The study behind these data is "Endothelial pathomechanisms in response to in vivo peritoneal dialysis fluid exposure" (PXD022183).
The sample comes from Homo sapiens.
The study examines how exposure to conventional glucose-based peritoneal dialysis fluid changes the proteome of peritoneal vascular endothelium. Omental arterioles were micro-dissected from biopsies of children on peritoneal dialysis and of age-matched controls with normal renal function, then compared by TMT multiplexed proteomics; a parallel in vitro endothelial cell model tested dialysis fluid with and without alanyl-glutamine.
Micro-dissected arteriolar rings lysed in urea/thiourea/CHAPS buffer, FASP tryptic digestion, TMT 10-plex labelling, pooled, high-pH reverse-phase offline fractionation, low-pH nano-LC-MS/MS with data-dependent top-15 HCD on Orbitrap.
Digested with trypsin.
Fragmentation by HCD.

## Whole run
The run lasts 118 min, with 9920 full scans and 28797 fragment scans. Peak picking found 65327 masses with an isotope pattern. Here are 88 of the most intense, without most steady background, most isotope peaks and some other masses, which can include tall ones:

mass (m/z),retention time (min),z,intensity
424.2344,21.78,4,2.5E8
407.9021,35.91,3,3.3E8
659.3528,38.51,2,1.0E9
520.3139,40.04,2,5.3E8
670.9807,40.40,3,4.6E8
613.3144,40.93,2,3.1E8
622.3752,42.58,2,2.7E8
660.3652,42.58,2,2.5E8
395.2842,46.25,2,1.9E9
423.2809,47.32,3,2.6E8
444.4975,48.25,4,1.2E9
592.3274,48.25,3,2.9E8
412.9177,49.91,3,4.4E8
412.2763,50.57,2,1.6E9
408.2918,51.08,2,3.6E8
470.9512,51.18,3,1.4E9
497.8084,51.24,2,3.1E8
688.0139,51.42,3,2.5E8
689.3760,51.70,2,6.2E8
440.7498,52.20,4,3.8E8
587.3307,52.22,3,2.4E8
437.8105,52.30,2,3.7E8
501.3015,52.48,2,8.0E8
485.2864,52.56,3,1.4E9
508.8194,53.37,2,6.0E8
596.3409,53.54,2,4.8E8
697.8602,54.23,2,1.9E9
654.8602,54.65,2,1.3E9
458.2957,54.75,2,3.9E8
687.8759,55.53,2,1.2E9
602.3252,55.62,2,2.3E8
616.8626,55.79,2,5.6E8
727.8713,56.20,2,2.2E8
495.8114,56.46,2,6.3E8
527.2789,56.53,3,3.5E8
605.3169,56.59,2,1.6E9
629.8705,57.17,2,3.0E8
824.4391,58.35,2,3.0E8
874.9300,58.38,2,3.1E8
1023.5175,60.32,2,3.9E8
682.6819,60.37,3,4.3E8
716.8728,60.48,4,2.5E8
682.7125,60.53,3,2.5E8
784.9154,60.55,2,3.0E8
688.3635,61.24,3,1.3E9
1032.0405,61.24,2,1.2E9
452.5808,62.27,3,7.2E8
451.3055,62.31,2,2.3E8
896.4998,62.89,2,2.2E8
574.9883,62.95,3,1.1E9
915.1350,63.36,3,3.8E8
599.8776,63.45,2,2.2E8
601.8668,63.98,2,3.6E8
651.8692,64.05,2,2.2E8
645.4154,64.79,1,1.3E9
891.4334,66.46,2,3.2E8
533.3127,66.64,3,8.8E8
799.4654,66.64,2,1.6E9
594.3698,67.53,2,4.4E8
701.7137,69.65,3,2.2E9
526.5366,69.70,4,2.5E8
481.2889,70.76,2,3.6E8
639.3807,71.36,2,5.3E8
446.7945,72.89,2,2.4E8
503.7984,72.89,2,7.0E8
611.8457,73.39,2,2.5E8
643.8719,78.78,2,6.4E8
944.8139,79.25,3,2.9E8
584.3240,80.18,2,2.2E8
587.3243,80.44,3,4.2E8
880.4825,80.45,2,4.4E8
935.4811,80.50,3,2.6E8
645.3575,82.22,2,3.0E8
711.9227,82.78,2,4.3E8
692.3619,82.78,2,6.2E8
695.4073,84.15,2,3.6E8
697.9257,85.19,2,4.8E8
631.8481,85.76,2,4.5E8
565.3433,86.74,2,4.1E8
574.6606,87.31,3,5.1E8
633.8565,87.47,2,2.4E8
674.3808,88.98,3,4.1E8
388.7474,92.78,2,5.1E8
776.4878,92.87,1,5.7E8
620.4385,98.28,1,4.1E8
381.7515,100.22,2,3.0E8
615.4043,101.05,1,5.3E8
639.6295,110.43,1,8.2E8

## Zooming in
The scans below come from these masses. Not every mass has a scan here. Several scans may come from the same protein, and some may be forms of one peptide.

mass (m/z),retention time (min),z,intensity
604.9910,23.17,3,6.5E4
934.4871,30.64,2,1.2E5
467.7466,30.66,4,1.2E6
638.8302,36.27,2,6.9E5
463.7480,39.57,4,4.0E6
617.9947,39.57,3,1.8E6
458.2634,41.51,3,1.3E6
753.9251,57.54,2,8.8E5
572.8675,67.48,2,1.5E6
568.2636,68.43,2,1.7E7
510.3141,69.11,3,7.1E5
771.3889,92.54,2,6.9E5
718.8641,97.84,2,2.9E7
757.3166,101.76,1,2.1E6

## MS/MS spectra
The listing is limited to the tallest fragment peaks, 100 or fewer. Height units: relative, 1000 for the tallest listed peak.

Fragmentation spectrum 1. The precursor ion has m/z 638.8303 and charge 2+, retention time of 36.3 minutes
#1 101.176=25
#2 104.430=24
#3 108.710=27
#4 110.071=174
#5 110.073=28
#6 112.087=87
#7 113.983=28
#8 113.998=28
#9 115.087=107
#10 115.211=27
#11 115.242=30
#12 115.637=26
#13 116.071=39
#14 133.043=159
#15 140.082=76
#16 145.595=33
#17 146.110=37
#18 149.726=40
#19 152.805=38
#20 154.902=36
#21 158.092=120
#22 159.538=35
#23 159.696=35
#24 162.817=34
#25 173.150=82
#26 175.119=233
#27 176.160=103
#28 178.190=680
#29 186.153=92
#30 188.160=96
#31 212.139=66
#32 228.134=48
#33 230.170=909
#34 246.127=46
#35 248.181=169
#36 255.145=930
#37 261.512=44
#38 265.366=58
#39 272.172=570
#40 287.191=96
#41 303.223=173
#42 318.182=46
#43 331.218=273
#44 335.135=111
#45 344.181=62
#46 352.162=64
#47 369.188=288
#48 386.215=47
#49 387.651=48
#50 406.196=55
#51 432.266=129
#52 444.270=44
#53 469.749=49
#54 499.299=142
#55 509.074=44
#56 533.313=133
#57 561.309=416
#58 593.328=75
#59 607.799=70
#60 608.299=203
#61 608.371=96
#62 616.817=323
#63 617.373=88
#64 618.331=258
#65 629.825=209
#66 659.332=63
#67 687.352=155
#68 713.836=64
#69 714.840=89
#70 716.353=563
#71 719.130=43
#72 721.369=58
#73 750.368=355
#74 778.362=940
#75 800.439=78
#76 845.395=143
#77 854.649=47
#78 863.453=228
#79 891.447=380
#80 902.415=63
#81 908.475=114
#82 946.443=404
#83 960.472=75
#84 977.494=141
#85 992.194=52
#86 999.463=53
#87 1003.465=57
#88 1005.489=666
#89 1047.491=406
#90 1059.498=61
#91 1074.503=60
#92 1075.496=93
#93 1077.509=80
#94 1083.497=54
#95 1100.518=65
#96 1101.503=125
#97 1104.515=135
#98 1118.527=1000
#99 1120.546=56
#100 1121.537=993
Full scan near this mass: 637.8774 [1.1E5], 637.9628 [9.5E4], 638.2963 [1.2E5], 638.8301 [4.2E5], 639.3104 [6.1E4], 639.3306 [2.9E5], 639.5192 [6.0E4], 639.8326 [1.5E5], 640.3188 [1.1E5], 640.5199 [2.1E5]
Identified fragments: 175.12 y1, 272.17 y2, 386.22 y3, 499.30 y4, 659.33 y5, 716.35 y6, 845.40 y7, 946.44 y8, 331.22 b1, 432.27 b2, 561.31 b3, 618.33 b4, 778.36 b5, 891.45 b6, 1005.49 b7, 158.09 y1-NH3, 255.15 y2-NH3, 369.19 y3-NH3, 303.22 a1, 533.31 a3, 750.37 a5, 863.45 a6, 977.49 a7, 629.83 precursor-H2O++, 228.13 LN internal, 112.09 immonium R-NH3, 133.04 immonium C(cam), 230.17 whole tag
Leading candidate: (tmt)-TTEGC(cam)LNPR (almost certain)

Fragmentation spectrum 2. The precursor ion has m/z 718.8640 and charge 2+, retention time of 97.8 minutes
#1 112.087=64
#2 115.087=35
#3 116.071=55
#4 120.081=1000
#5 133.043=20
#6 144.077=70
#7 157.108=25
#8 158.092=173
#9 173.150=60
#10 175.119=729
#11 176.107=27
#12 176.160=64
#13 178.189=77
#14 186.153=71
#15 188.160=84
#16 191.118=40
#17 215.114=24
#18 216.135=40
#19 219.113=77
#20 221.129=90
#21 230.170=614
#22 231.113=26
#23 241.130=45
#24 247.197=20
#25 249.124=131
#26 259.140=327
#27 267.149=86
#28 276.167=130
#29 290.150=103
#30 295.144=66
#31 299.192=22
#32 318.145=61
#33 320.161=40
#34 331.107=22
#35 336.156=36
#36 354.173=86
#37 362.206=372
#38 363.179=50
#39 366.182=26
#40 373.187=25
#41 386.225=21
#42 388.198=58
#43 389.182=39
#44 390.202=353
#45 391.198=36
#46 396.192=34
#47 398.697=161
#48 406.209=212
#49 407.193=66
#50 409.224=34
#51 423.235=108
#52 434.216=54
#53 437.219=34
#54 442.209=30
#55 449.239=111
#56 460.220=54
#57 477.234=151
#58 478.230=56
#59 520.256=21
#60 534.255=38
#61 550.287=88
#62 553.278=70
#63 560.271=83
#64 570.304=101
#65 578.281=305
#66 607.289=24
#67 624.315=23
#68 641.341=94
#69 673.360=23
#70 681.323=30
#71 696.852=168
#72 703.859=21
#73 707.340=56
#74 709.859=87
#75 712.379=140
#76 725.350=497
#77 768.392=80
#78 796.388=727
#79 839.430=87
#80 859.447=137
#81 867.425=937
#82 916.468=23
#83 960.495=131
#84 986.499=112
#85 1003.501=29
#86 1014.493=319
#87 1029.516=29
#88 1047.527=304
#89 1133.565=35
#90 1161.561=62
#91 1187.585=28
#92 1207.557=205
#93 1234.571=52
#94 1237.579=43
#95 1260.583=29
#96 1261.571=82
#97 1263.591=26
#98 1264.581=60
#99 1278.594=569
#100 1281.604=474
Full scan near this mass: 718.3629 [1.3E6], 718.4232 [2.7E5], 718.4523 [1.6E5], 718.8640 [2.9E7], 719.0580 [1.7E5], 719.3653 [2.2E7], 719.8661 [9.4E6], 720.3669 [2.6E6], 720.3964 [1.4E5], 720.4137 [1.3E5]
Identified fragments: 175.12 y1, 276.17 y2, 423.24 y3, 570.30 y4, 641.34 y5, 712.38 y6, 859.45 y7, 960.50 y8, 1047.53 y9, 390.20 b1, 477.23 b2, 578.28 b3, 725.35 b4, 796.39 b5, 867.43 b6, 1014.49 b7, 1161.56 b8, 157.11 y1-H2O, 158.09 y1-NH3, 259.14 y2-NH3, 406.21 y3-NH3, 553.28 y4-NH3, 624.32 y5-NH3, 1029.52 y9-H2O, 560.27 b3-H2O, 707.34 b4-H2O, 362.21 a1, 449.24 a2, 550.29 a3, 768.39 a5, 839.43 a6, 986.50 a7, 1133.57 a8, 709.86 precursor-H2O++, 191.12 FA-CO internal, 219.11 FA internal, 221.13 TF-CO internal, 231.11 TF-H2O internal, 249.12 TF internal, 267.15 FF-CO internal, 290.15 FAA internal, 295.14 FF internal, 318.15 STF-H2O internal, 320.16 TFA internal, 336.16 STF internal, 366.18 AFF internal, 391.20 TFAA internal, 396.19 FFT internal, 407.19 STFA internal, 437.22 FAAF internal, 112.09 immonium R-NH3, 120.08 immonium F, 133.04 immonium C(cam), 230.17 whole tag
Leading candidate: (tmt)-C(cam)STFAAFFTR (almost certain)

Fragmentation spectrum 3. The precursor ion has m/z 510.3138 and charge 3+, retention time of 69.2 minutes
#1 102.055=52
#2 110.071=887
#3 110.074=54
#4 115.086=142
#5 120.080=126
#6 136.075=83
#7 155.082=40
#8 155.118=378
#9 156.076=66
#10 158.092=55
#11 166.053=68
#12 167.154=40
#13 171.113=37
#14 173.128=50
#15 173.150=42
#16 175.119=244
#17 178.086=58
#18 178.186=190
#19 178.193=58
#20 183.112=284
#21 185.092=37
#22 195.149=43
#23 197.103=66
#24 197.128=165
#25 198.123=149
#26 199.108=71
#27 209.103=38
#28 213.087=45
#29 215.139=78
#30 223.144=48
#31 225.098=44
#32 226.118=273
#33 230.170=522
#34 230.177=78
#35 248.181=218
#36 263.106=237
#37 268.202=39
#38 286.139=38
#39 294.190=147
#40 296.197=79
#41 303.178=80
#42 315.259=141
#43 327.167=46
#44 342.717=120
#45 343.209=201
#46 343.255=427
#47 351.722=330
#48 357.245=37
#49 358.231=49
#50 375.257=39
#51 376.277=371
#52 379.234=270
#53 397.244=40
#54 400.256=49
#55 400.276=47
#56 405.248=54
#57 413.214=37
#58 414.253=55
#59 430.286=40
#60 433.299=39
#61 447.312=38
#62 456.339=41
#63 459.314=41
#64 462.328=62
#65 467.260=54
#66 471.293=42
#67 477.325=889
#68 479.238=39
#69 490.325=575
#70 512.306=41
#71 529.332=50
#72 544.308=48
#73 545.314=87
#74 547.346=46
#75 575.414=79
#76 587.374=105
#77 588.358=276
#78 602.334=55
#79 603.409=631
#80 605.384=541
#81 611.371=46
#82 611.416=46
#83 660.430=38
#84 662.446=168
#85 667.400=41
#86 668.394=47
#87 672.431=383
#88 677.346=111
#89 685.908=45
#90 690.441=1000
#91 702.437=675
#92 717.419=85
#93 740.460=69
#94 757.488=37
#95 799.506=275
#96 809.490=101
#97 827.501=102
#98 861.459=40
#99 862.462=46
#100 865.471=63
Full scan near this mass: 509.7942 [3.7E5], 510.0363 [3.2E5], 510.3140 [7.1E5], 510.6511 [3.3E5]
Identified fragments: 376.28 y1, 477.33 y2, 605.38 y3, 702.44 y4, 351.72 y4++, 343.26 b1, 490.33 b2, 603.41 b3, 690.44 b4, 827.50 b5, 414.25 b5++, 459.31 y2-H2O, 587.37 y3-H2O, 588.36 y3-NH3, 294.19 y3-H2O++, 342.72 y4-H2O++, 343.21 y4-NH3++, 672.43 b4-H2O, 809.49 b5-H2O, 405.25 b5-H2O++, 315.26 a1, 462.33 a2, 575.41 a3, 662.45 a4, 799.51 a5, 197.10 SH-CO internal, 198.12 PQ-CO internal, 225.10 SH internal, 226.12 PQ internal, 327.17 PQT internal, 110.07 immonium H, 120.08 immonium F, 230.17 whole tag
Leading candidate: (tmt)-LFLSHPQTK(tmt) (almost certain)

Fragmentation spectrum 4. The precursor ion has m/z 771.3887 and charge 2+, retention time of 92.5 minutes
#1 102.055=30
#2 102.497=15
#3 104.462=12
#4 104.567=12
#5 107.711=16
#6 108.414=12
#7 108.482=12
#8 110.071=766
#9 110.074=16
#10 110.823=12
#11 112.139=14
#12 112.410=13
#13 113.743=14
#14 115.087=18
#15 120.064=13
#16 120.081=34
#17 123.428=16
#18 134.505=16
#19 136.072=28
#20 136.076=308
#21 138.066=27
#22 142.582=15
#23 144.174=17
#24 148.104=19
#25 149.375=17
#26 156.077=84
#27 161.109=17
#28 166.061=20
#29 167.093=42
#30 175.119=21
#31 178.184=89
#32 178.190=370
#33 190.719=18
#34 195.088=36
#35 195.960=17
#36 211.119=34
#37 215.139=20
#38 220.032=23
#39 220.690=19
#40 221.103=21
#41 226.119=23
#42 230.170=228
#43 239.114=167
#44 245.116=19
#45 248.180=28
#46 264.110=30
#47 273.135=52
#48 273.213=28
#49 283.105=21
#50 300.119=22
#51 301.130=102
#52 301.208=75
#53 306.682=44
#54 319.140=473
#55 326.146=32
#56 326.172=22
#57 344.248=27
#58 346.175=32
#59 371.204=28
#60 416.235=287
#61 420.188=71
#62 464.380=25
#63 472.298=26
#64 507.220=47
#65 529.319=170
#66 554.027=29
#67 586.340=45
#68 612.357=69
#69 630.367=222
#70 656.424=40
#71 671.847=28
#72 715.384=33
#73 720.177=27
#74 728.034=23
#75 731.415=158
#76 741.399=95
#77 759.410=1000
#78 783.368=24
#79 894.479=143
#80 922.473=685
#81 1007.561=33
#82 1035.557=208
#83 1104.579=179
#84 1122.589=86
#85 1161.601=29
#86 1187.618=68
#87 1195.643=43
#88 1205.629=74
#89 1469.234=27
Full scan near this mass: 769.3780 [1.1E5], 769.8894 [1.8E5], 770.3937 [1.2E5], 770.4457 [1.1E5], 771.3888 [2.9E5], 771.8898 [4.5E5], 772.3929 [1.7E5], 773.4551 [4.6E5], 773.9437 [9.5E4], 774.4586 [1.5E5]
Identified fragments: 319.14 y2, 420.19 y3, 507.22 y4, 783.37 y6, 301.21 b1, 416.24 b2, 529.32 b3, 630.37 b4, 759.41 b5, 922.47 b6, 1035.56 b7, 1122.59 b8, 301.13 y2-H2O, 612.36 b4-H2O, 741.40 b5-H2O, 1104.58 b8-H2O, 1205.63 b9-H2O, 671.85 b10-H2O++, 273.21 a1, 731.42 a5, 894.48 a6, 1007.56 a7, 211.12 TH-CO internal, 215.14 LT internal, 221.10 TH-H2O internal, 239.11 TH internal, 326.15 STH internal, 102.06 immonium E, 110.07 immonium H, 136.08 immonium Y, 230.17 whole tag
Leading candidate: (tmt)-ADLTEYLSTHY (almost certain)

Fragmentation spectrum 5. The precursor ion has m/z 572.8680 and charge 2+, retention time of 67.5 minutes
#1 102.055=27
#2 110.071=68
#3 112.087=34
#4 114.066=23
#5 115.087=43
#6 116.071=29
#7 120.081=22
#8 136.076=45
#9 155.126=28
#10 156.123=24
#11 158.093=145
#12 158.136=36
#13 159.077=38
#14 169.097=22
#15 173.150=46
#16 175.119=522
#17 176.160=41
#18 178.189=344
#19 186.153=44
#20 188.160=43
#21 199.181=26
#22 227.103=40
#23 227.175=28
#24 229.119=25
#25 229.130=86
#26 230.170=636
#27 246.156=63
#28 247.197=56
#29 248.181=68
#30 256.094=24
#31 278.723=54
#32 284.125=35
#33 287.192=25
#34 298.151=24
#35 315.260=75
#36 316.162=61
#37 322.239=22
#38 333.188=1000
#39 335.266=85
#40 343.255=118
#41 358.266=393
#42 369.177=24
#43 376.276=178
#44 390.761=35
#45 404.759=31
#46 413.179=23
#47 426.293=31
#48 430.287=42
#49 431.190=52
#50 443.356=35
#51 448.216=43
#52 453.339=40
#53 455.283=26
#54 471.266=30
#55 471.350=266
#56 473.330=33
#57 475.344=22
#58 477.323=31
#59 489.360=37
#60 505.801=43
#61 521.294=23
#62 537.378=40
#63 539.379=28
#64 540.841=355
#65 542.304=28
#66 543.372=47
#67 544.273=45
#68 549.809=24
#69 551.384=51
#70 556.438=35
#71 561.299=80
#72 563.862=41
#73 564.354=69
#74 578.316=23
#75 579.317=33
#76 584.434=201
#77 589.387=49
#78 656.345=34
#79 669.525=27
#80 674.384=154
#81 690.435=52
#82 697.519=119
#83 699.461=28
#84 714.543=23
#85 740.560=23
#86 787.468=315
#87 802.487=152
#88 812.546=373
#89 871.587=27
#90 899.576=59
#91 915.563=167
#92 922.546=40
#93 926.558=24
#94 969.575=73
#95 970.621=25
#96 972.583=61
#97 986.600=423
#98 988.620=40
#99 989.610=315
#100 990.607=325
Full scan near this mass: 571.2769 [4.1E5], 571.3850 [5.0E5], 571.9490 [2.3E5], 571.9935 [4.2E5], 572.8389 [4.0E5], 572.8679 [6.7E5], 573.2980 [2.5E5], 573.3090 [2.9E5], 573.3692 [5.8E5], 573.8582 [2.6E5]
Identified fragments: 175.12 y1, 246.16 y2, 333.19 y3, 448.22 y4, 561.30 y5, 674.38 y6, 787.47 y7, 358.27 b1, 471.35 b2, 584.43 b3, 697.52 b4, 812.55 b5, 899.58 b6, 970.62 b7, 158.09 y1-NH3, 229.13 y2-NH3, 316.16 y3-NH3, 431.19 y4-NH3, 544.27 y5-NH3, 453.34 b2-H2O, 443.36 a2, 556.44 a3, 669.53 a4, 871.59 a6, 563.86 precursor-H2O++, 564.35 precursor-NH3++, 159.08 SA internal, 199.18 LI-CO internal, 227.18 LI internal, 229.12 LD internal, 112.09 immonium R-NH3, 230.17 whole tag
Leading candidate: (tmt)-KLILDSAR (about even) or K(tmt)LILDSAR (about even)
The peaks do not settle the modification site.

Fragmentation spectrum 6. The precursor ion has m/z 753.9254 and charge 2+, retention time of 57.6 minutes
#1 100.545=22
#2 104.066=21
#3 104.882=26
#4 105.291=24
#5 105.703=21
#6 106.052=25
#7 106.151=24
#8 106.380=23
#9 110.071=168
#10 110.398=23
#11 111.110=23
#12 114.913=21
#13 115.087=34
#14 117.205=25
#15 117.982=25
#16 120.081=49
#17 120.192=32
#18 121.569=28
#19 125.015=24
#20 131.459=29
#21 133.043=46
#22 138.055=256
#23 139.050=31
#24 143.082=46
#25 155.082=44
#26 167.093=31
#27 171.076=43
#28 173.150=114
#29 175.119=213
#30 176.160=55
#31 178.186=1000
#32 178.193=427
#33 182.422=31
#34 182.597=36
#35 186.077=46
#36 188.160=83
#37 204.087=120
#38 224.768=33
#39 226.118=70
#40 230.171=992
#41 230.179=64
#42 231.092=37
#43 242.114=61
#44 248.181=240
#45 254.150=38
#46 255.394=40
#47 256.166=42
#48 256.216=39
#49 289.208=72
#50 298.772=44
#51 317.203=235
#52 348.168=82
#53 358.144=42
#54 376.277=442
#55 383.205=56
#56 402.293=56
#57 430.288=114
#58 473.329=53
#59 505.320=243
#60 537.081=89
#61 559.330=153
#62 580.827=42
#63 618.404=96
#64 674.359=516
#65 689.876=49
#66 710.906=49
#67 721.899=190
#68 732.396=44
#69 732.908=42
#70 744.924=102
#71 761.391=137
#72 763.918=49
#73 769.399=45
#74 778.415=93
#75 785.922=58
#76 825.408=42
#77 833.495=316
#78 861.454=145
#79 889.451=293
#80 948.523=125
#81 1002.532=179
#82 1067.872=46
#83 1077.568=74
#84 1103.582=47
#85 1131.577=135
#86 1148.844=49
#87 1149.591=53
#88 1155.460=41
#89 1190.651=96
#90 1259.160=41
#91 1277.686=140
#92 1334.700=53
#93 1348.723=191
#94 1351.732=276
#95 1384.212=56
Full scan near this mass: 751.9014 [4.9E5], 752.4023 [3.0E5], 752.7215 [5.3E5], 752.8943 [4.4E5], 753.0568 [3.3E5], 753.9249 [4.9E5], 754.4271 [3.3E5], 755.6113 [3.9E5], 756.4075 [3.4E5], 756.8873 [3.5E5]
Identified fragments: 376.28 y1, 505.32 y2, 618.40 y3, 833.50 y5, 948.52 y6, 1077.57 y7, 1190.65 y8, 317.20 b1, 430.29 b2, 559.33 b3, 674.36 b4, 761.39 b5, 889.45 b6, 1002.53 b7, 1131.58 b8, 289.21 a1, 402.29 a2, 861.45 a6, 1103.58 a8, 744.92 precursor-H2O++, 230.17 whole tag
Leading candidate: (tmt)-SLEDSQIEK(tmt) (almost certain)

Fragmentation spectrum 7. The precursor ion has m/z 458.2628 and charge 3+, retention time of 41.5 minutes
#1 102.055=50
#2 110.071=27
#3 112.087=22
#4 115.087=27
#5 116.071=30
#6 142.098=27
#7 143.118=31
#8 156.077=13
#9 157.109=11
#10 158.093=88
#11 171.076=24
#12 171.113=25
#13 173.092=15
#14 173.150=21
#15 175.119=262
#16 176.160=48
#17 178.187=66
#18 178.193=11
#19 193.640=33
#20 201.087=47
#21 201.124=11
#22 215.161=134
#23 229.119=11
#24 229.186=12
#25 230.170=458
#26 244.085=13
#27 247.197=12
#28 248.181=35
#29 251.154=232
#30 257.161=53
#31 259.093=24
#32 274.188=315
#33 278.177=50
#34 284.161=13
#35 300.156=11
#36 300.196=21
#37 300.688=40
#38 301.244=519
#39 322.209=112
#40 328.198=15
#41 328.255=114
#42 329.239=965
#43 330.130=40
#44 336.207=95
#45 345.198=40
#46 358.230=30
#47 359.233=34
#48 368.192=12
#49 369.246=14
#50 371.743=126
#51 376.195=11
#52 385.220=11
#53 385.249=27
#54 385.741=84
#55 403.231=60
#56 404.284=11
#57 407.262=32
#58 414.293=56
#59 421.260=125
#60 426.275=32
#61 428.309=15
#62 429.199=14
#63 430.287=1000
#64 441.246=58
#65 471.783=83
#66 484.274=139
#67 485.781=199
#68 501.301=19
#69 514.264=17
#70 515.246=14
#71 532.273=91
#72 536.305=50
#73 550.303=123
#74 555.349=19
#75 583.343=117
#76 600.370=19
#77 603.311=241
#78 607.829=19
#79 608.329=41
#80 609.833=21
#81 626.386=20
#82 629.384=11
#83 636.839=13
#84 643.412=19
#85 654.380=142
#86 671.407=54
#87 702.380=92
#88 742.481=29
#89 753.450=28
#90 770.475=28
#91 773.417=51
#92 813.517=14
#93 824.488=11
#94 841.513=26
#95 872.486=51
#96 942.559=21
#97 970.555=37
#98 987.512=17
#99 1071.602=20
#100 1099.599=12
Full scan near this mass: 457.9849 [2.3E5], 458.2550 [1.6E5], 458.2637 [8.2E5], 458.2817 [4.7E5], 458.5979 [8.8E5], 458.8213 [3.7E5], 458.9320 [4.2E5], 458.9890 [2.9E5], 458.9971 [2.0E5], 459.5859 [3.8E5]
Identified fragments: 175.12 y1, 274.19 y2, 403.23 y3, 532.27 y4, 603.31 y5, 702.38 y6, 773.42 y7, 872.49 y8, 987.51 y9, 193.64 b1++, 501.30 b2, 251.15 b2++, 600.37 b3, 300.69 b3++, 671.41 b4, 336.21 b4++, 770.48 b5, 385.74 b5++, 841.51 b6, 421.26 b6++, 970.56 b7, 485.78 b7++, 1099.60 b8, 550.30 b8++, 157.11 y1-H2O, 158.09 y1-NH3, 257.16 y2-NH3, 385.22 y3-H2O, 514.26 y4-H2O, 515.25 y4-NH3, 484.27 b2-NH3, 583.34 b3-NH3, 654.38 b4-NH3, 753.45 b5-NH3, 824.49 b6-NH3, 643.41 a4, 742.48 a5, 813.52 a6, 942.56 a7, 1071.60 a8, 300.16 VAE internal, 330.13 AEE internal, 429.20 VAEE internal, 102.06 immonium E, 112.09 immonium R-NH3, 230.17 whole tag
Leading candidate: (tmt)-RDVAVAEEVR (almost certain)

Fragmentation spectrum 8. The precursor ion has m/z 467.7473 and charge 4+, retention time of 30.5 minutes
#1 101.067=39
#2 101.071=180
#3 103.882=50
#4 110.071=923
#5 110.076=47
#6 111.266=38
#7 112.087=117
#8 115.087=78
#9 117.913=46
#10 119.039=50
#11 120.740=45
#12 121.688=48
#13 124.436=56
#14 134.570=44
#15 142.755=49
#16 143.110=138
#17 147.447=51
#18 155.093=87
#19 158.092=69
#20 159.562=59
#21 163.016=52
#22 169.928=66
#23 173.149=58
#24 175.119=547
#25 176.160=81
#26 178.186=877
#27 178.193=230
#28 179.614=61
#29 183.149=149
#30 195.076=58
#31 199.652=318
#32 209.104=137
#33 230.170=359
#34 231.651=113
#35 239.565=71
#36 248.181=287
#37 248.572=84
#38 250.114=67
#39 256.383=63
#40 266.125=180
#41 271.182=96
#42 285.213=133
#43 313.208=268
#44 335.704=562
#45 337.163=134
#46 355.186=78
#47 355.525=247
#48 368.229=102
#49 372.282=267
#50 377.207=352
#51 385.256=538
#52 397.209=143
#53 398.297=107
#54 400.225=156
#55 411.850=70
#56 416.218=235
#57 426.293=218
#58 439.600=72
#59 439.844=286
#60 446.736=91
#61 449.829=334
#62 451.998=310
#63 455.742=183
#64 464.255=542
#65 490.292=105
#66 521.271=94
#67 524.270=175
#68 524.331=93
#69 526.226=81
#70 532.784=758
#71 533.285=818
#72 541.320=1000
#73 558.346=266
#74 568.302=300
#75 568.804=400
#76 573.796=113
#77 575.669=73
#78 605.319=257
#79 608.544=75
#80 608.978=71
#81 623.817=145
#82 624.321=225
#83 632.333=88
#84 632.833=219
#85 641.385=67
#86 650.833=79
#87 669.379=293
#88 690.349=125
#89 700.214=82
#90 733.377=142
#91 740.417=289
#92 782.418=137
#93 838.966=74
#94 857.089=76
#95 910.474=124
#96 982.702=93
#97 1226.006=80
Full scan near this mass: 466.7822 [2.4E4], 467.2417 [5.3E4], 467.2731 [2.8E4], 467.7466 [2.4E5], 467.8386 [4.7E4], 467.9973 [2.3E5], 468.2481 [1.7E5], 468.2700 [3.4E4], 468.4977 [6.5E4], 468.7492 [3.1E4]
Identified fragments: 175.12 y1, 385.26 y3, 271.18 y4++, 335.70 y5++, 400.23 y6++, 464.26 y7++, 532.78 y8++, 355.53 y8+++, 568.30 y9++, 632.33 y10++, 377.21 b1, 490.29 b2, 605.32 b3, 733.38 b4, 158.09 y1-NH3, 368.23 y3-NH3, 524.33 y4-NH3, 782.42 y6-NH3, 910.47 y7-NH3, 455.74 y7-NH3++, 524.27 y8-NH3++, 623.82 y10-NH3++, 426.29 b2-CH4SO, 541.32 b3-CH4SO, 669.38 b4-CH4SO, 740.42 b5-CH4SO, 337.16 QAH internal, 101.07 immonium Q, 110.07 immonium H, 112.09 immonium R-NH3, 230.17 whole tag, 533.29 y8++ isotope, 568.80 y9++ isotope
Leading candidate: (tmt)-M(ox)IDQAHQEERPIR (almost certain)

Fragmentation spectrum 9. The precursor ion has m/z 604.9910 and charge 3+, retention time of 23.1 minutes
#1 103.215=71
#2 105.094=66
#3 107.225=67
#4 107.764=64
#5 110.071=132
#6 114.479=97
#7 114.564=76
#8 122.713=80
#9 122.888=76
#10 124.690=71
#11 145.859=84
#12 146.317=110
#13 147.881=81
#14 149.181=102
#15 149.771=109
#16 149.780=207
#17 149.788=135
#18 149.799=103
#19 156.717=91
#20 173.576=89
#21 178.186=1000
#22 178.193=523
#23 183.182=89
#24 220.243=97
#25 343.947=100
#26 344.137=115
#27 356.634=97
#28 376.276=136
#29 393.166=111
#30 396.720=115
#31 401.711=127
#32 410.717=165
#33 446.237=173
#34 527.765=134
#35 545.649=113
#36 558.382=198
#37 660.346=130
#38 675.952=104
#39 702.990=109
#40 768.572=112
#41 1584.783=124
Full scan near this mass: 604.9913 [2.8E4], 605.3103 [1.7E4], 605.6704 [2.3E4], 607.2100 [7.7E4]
Identified fragments: no assignments
Leading candidate: unknown

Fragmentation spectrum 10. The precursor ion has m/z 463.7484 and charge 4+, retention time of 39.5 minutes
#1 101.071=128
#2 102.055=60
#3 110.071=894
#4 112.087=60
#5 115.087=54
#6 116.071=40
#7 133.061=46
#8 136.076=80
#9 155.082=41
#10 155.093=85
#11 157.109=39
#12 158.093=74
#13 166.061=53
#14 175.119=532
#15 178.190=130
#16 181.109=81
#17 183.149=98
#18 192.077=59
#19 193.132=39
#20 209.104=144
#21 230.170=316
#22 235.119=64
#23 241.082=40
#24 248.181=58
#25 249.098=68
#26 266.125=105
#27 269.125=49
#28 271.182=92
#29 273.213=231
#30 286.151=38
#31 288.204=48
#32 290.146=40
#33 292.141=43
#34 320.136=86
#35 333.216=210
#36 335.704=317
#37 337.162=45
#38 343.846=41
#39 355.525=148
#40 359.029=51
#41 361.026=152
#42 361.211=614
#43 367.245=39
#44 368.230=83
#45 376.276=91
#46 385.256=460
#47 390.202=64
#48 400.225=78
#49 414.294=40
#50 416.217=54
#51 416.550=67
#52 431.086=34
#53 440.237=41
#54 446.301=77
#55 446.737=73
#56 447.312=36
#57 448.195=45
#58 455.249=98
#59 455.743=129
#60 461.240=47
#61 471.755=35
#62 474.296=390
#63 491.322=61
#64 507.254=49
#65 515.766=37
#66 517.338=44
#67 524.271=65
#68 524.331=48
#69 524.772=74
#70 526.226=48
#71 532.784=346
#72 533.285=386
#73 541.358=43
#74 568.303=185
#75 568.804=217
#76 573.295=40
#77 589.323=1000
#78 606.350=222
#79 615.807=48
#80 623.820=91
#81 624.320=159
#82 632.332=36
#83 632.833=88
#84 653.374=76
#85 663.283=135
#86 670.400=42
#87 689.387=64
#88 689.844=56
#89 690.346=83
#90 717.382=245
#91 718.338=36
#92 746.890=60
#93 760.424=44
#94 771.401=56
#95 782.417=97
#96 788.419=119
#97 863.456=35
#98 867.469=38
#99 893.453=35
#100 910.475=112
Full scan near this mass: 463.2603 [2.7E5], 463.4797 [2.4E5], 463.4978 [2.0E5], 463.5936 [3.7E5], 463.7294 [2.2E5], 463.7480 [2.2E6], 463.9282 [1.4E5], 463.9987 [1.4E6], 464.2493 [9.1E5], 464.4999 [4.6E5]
Relative to scan 8, the neutral mass is about 16.00 Da lighter. Recurring here: scan 8's y3, y4++, y5++, y6++, y8++, y8+++, y9++ and y10++. Shifted by that mass: that scan's b1 to 361.21, b2 to 474.30, b3 to 589.32, b4 to 717.38.
Identified fragments: 175.12 y1, 288.20 y2, 385.26 y3, 193.13 y3++, 541.36 y4, 271.18 y4++, 670.40 y5, 335.70 y5++, 400.23 y6++, 532.78 y8++, 355.53 y8+++, 568.30 y9++, 632.33 y10++, 689.84 y11++, 361.21 b1, 474.30 b2, 589.32 b3, 717.38 b4, 788.42 b5, 157.11 y1-H2O, 158.09 y1-NH3, 367.25 y3-H2O, 368.23 y3-NH3, 524.33 y4-NH3, 653.37 y5-NH3, 782.42 y6-NH3, 910.48 y7-NH3, 455.25 y7-H2O++, 455.74 y7-NH3++, 524.27 y8-NH3++, 623.82 y10-NH3++, 333.22 a1, 446.30 a2, 689.39 a4, 760.42 a5, 181.11 AH-CO internal, 209.10 AH internal, 266.13 HQ internal, 286.15 ER internal, 337.16 QAH internal, 101.07 immonium Q, 102.06 immonium E, 110.07 immonium H, 112.09 immonium R-NH3, 230.17 whole tag, 524.77 y8-NH3++ isotope, 533.29 y8++ isotope, 568.80 y9++ isotope, 690.35 y11++ isotope
Leading candidate: (tmt)-MIDQAHQEERPIR (almost certain)

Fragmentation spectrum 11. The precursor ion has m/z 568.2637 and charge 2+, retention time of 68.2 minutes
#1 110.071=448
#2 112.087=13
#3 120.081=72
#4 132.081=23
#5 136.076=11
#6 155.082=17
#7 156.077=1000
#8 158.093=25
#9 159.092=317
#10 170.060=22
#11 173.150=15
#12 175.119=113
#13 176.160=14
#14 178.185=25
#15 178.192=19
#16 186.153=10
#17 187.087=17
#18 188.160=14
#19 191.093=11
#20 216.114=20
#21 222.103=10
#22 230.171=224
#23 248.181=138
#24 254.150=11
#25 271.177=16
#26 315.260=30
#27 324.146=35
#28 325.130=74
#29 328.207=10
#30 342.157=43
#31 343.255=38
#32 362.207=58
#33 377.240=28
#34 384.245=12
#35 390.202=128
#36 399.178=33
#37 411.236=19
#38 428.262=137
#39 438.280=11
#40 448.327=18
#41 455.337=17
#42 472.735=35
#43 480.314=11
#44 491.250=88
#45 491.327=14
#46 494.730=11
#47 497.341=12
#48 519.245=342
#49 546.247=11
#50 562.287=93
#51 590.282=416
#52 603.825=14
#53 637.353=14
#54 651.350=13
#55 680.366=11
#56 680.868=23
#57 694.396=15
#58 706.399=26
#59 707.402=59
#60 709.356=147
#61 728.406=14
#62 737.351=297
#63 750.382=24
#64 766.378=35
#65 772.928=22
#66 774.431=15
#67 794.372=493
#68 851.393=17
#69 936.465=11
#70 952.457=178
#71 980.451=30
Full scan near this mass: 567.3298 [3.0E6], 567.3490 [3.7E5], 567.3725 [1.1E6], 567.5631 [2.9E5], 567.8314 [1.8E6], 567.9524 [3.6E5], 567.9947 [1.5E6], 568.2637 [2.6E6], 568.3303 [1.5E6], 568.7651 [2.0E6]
Identified fragments: 156.08 y1, 342.16 y2, 399.18 y3, 546.25 y4, 390.20 b1, 519.25 b2, 590.28 b3, 737.35 b4, 794.37 b5, 980.45 b6, 324.15 y2-H2O, 362.21 a1, 491.25 a2, 562.29 a3, 709.36 a4, 766.38 a5, 952.46 a6, 110.07 immonium H, 120.08 immonium F, 159.09 immonium W, 230.17 whole tag
Leading candidate: (tmt)-C(cam)EAFGWH (almost certain)

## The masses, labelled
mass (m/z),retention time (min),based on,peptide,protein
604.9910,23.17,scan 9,no label,-
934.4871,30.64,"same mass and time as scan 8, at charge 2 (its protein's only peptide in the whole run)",(tmt)-M(ox)IDQAHQEERPIR,EIF3K (rests on one peptide)
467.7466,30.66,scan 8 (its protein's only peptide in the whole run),(tmt)-M(ox)IDQAHQEERPIR,EIF3K (rests on one peptide)
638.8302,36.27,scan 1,(tmt)-TTEGC(cam)LNPR,ITGB2
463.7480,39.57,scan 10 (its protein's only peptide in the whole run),(tmt)-MIDQAHQEERPIR,EIF3K (rests on one peptide)
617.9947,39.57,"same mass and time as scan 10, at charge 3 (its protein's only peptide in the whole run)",(tmt)-MIDQAHQEERPIR,EIF3K (rests on one peptide)
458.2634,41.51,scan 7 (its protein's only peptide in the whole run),(tmt)-RDVAVAEEVR,FBLIM1 (rests on one peptide)
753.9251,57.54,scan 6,(tmt)-SLEDSQIEK(tmt),UQCRC1
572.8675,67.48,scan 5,(tmt)-KLILDSAR (site uncertain),TKT
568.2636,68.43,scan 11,(tmt)-C(cam)EAFGWH,TKT
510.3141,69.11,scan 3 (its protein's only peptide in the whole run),(tmt)-LFLSHPQTK(tmt),HBZ (or a close relative) (rests on one peptide)
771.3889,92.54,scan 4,(tmt)-ADLTEYLSTHY,UQCRC1
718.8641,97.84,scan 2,(tmt)-C(cam)STFAAFFTR,TKT
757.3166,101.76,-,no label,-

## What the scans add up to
- Scans 2, 5 and 11: 3 peptides of Transketolase (TKT, P29401). These scans cover residues 206-212, 386-395 and 543-550 of its 623 residues.
- Scans 4 and 6: 2 peptides of Cytochrome b-c1 complex subunit 1, mitochondrial (UQCRC1, P31930). These scans cover residues 155-163 and 214-224 of its 480 residues.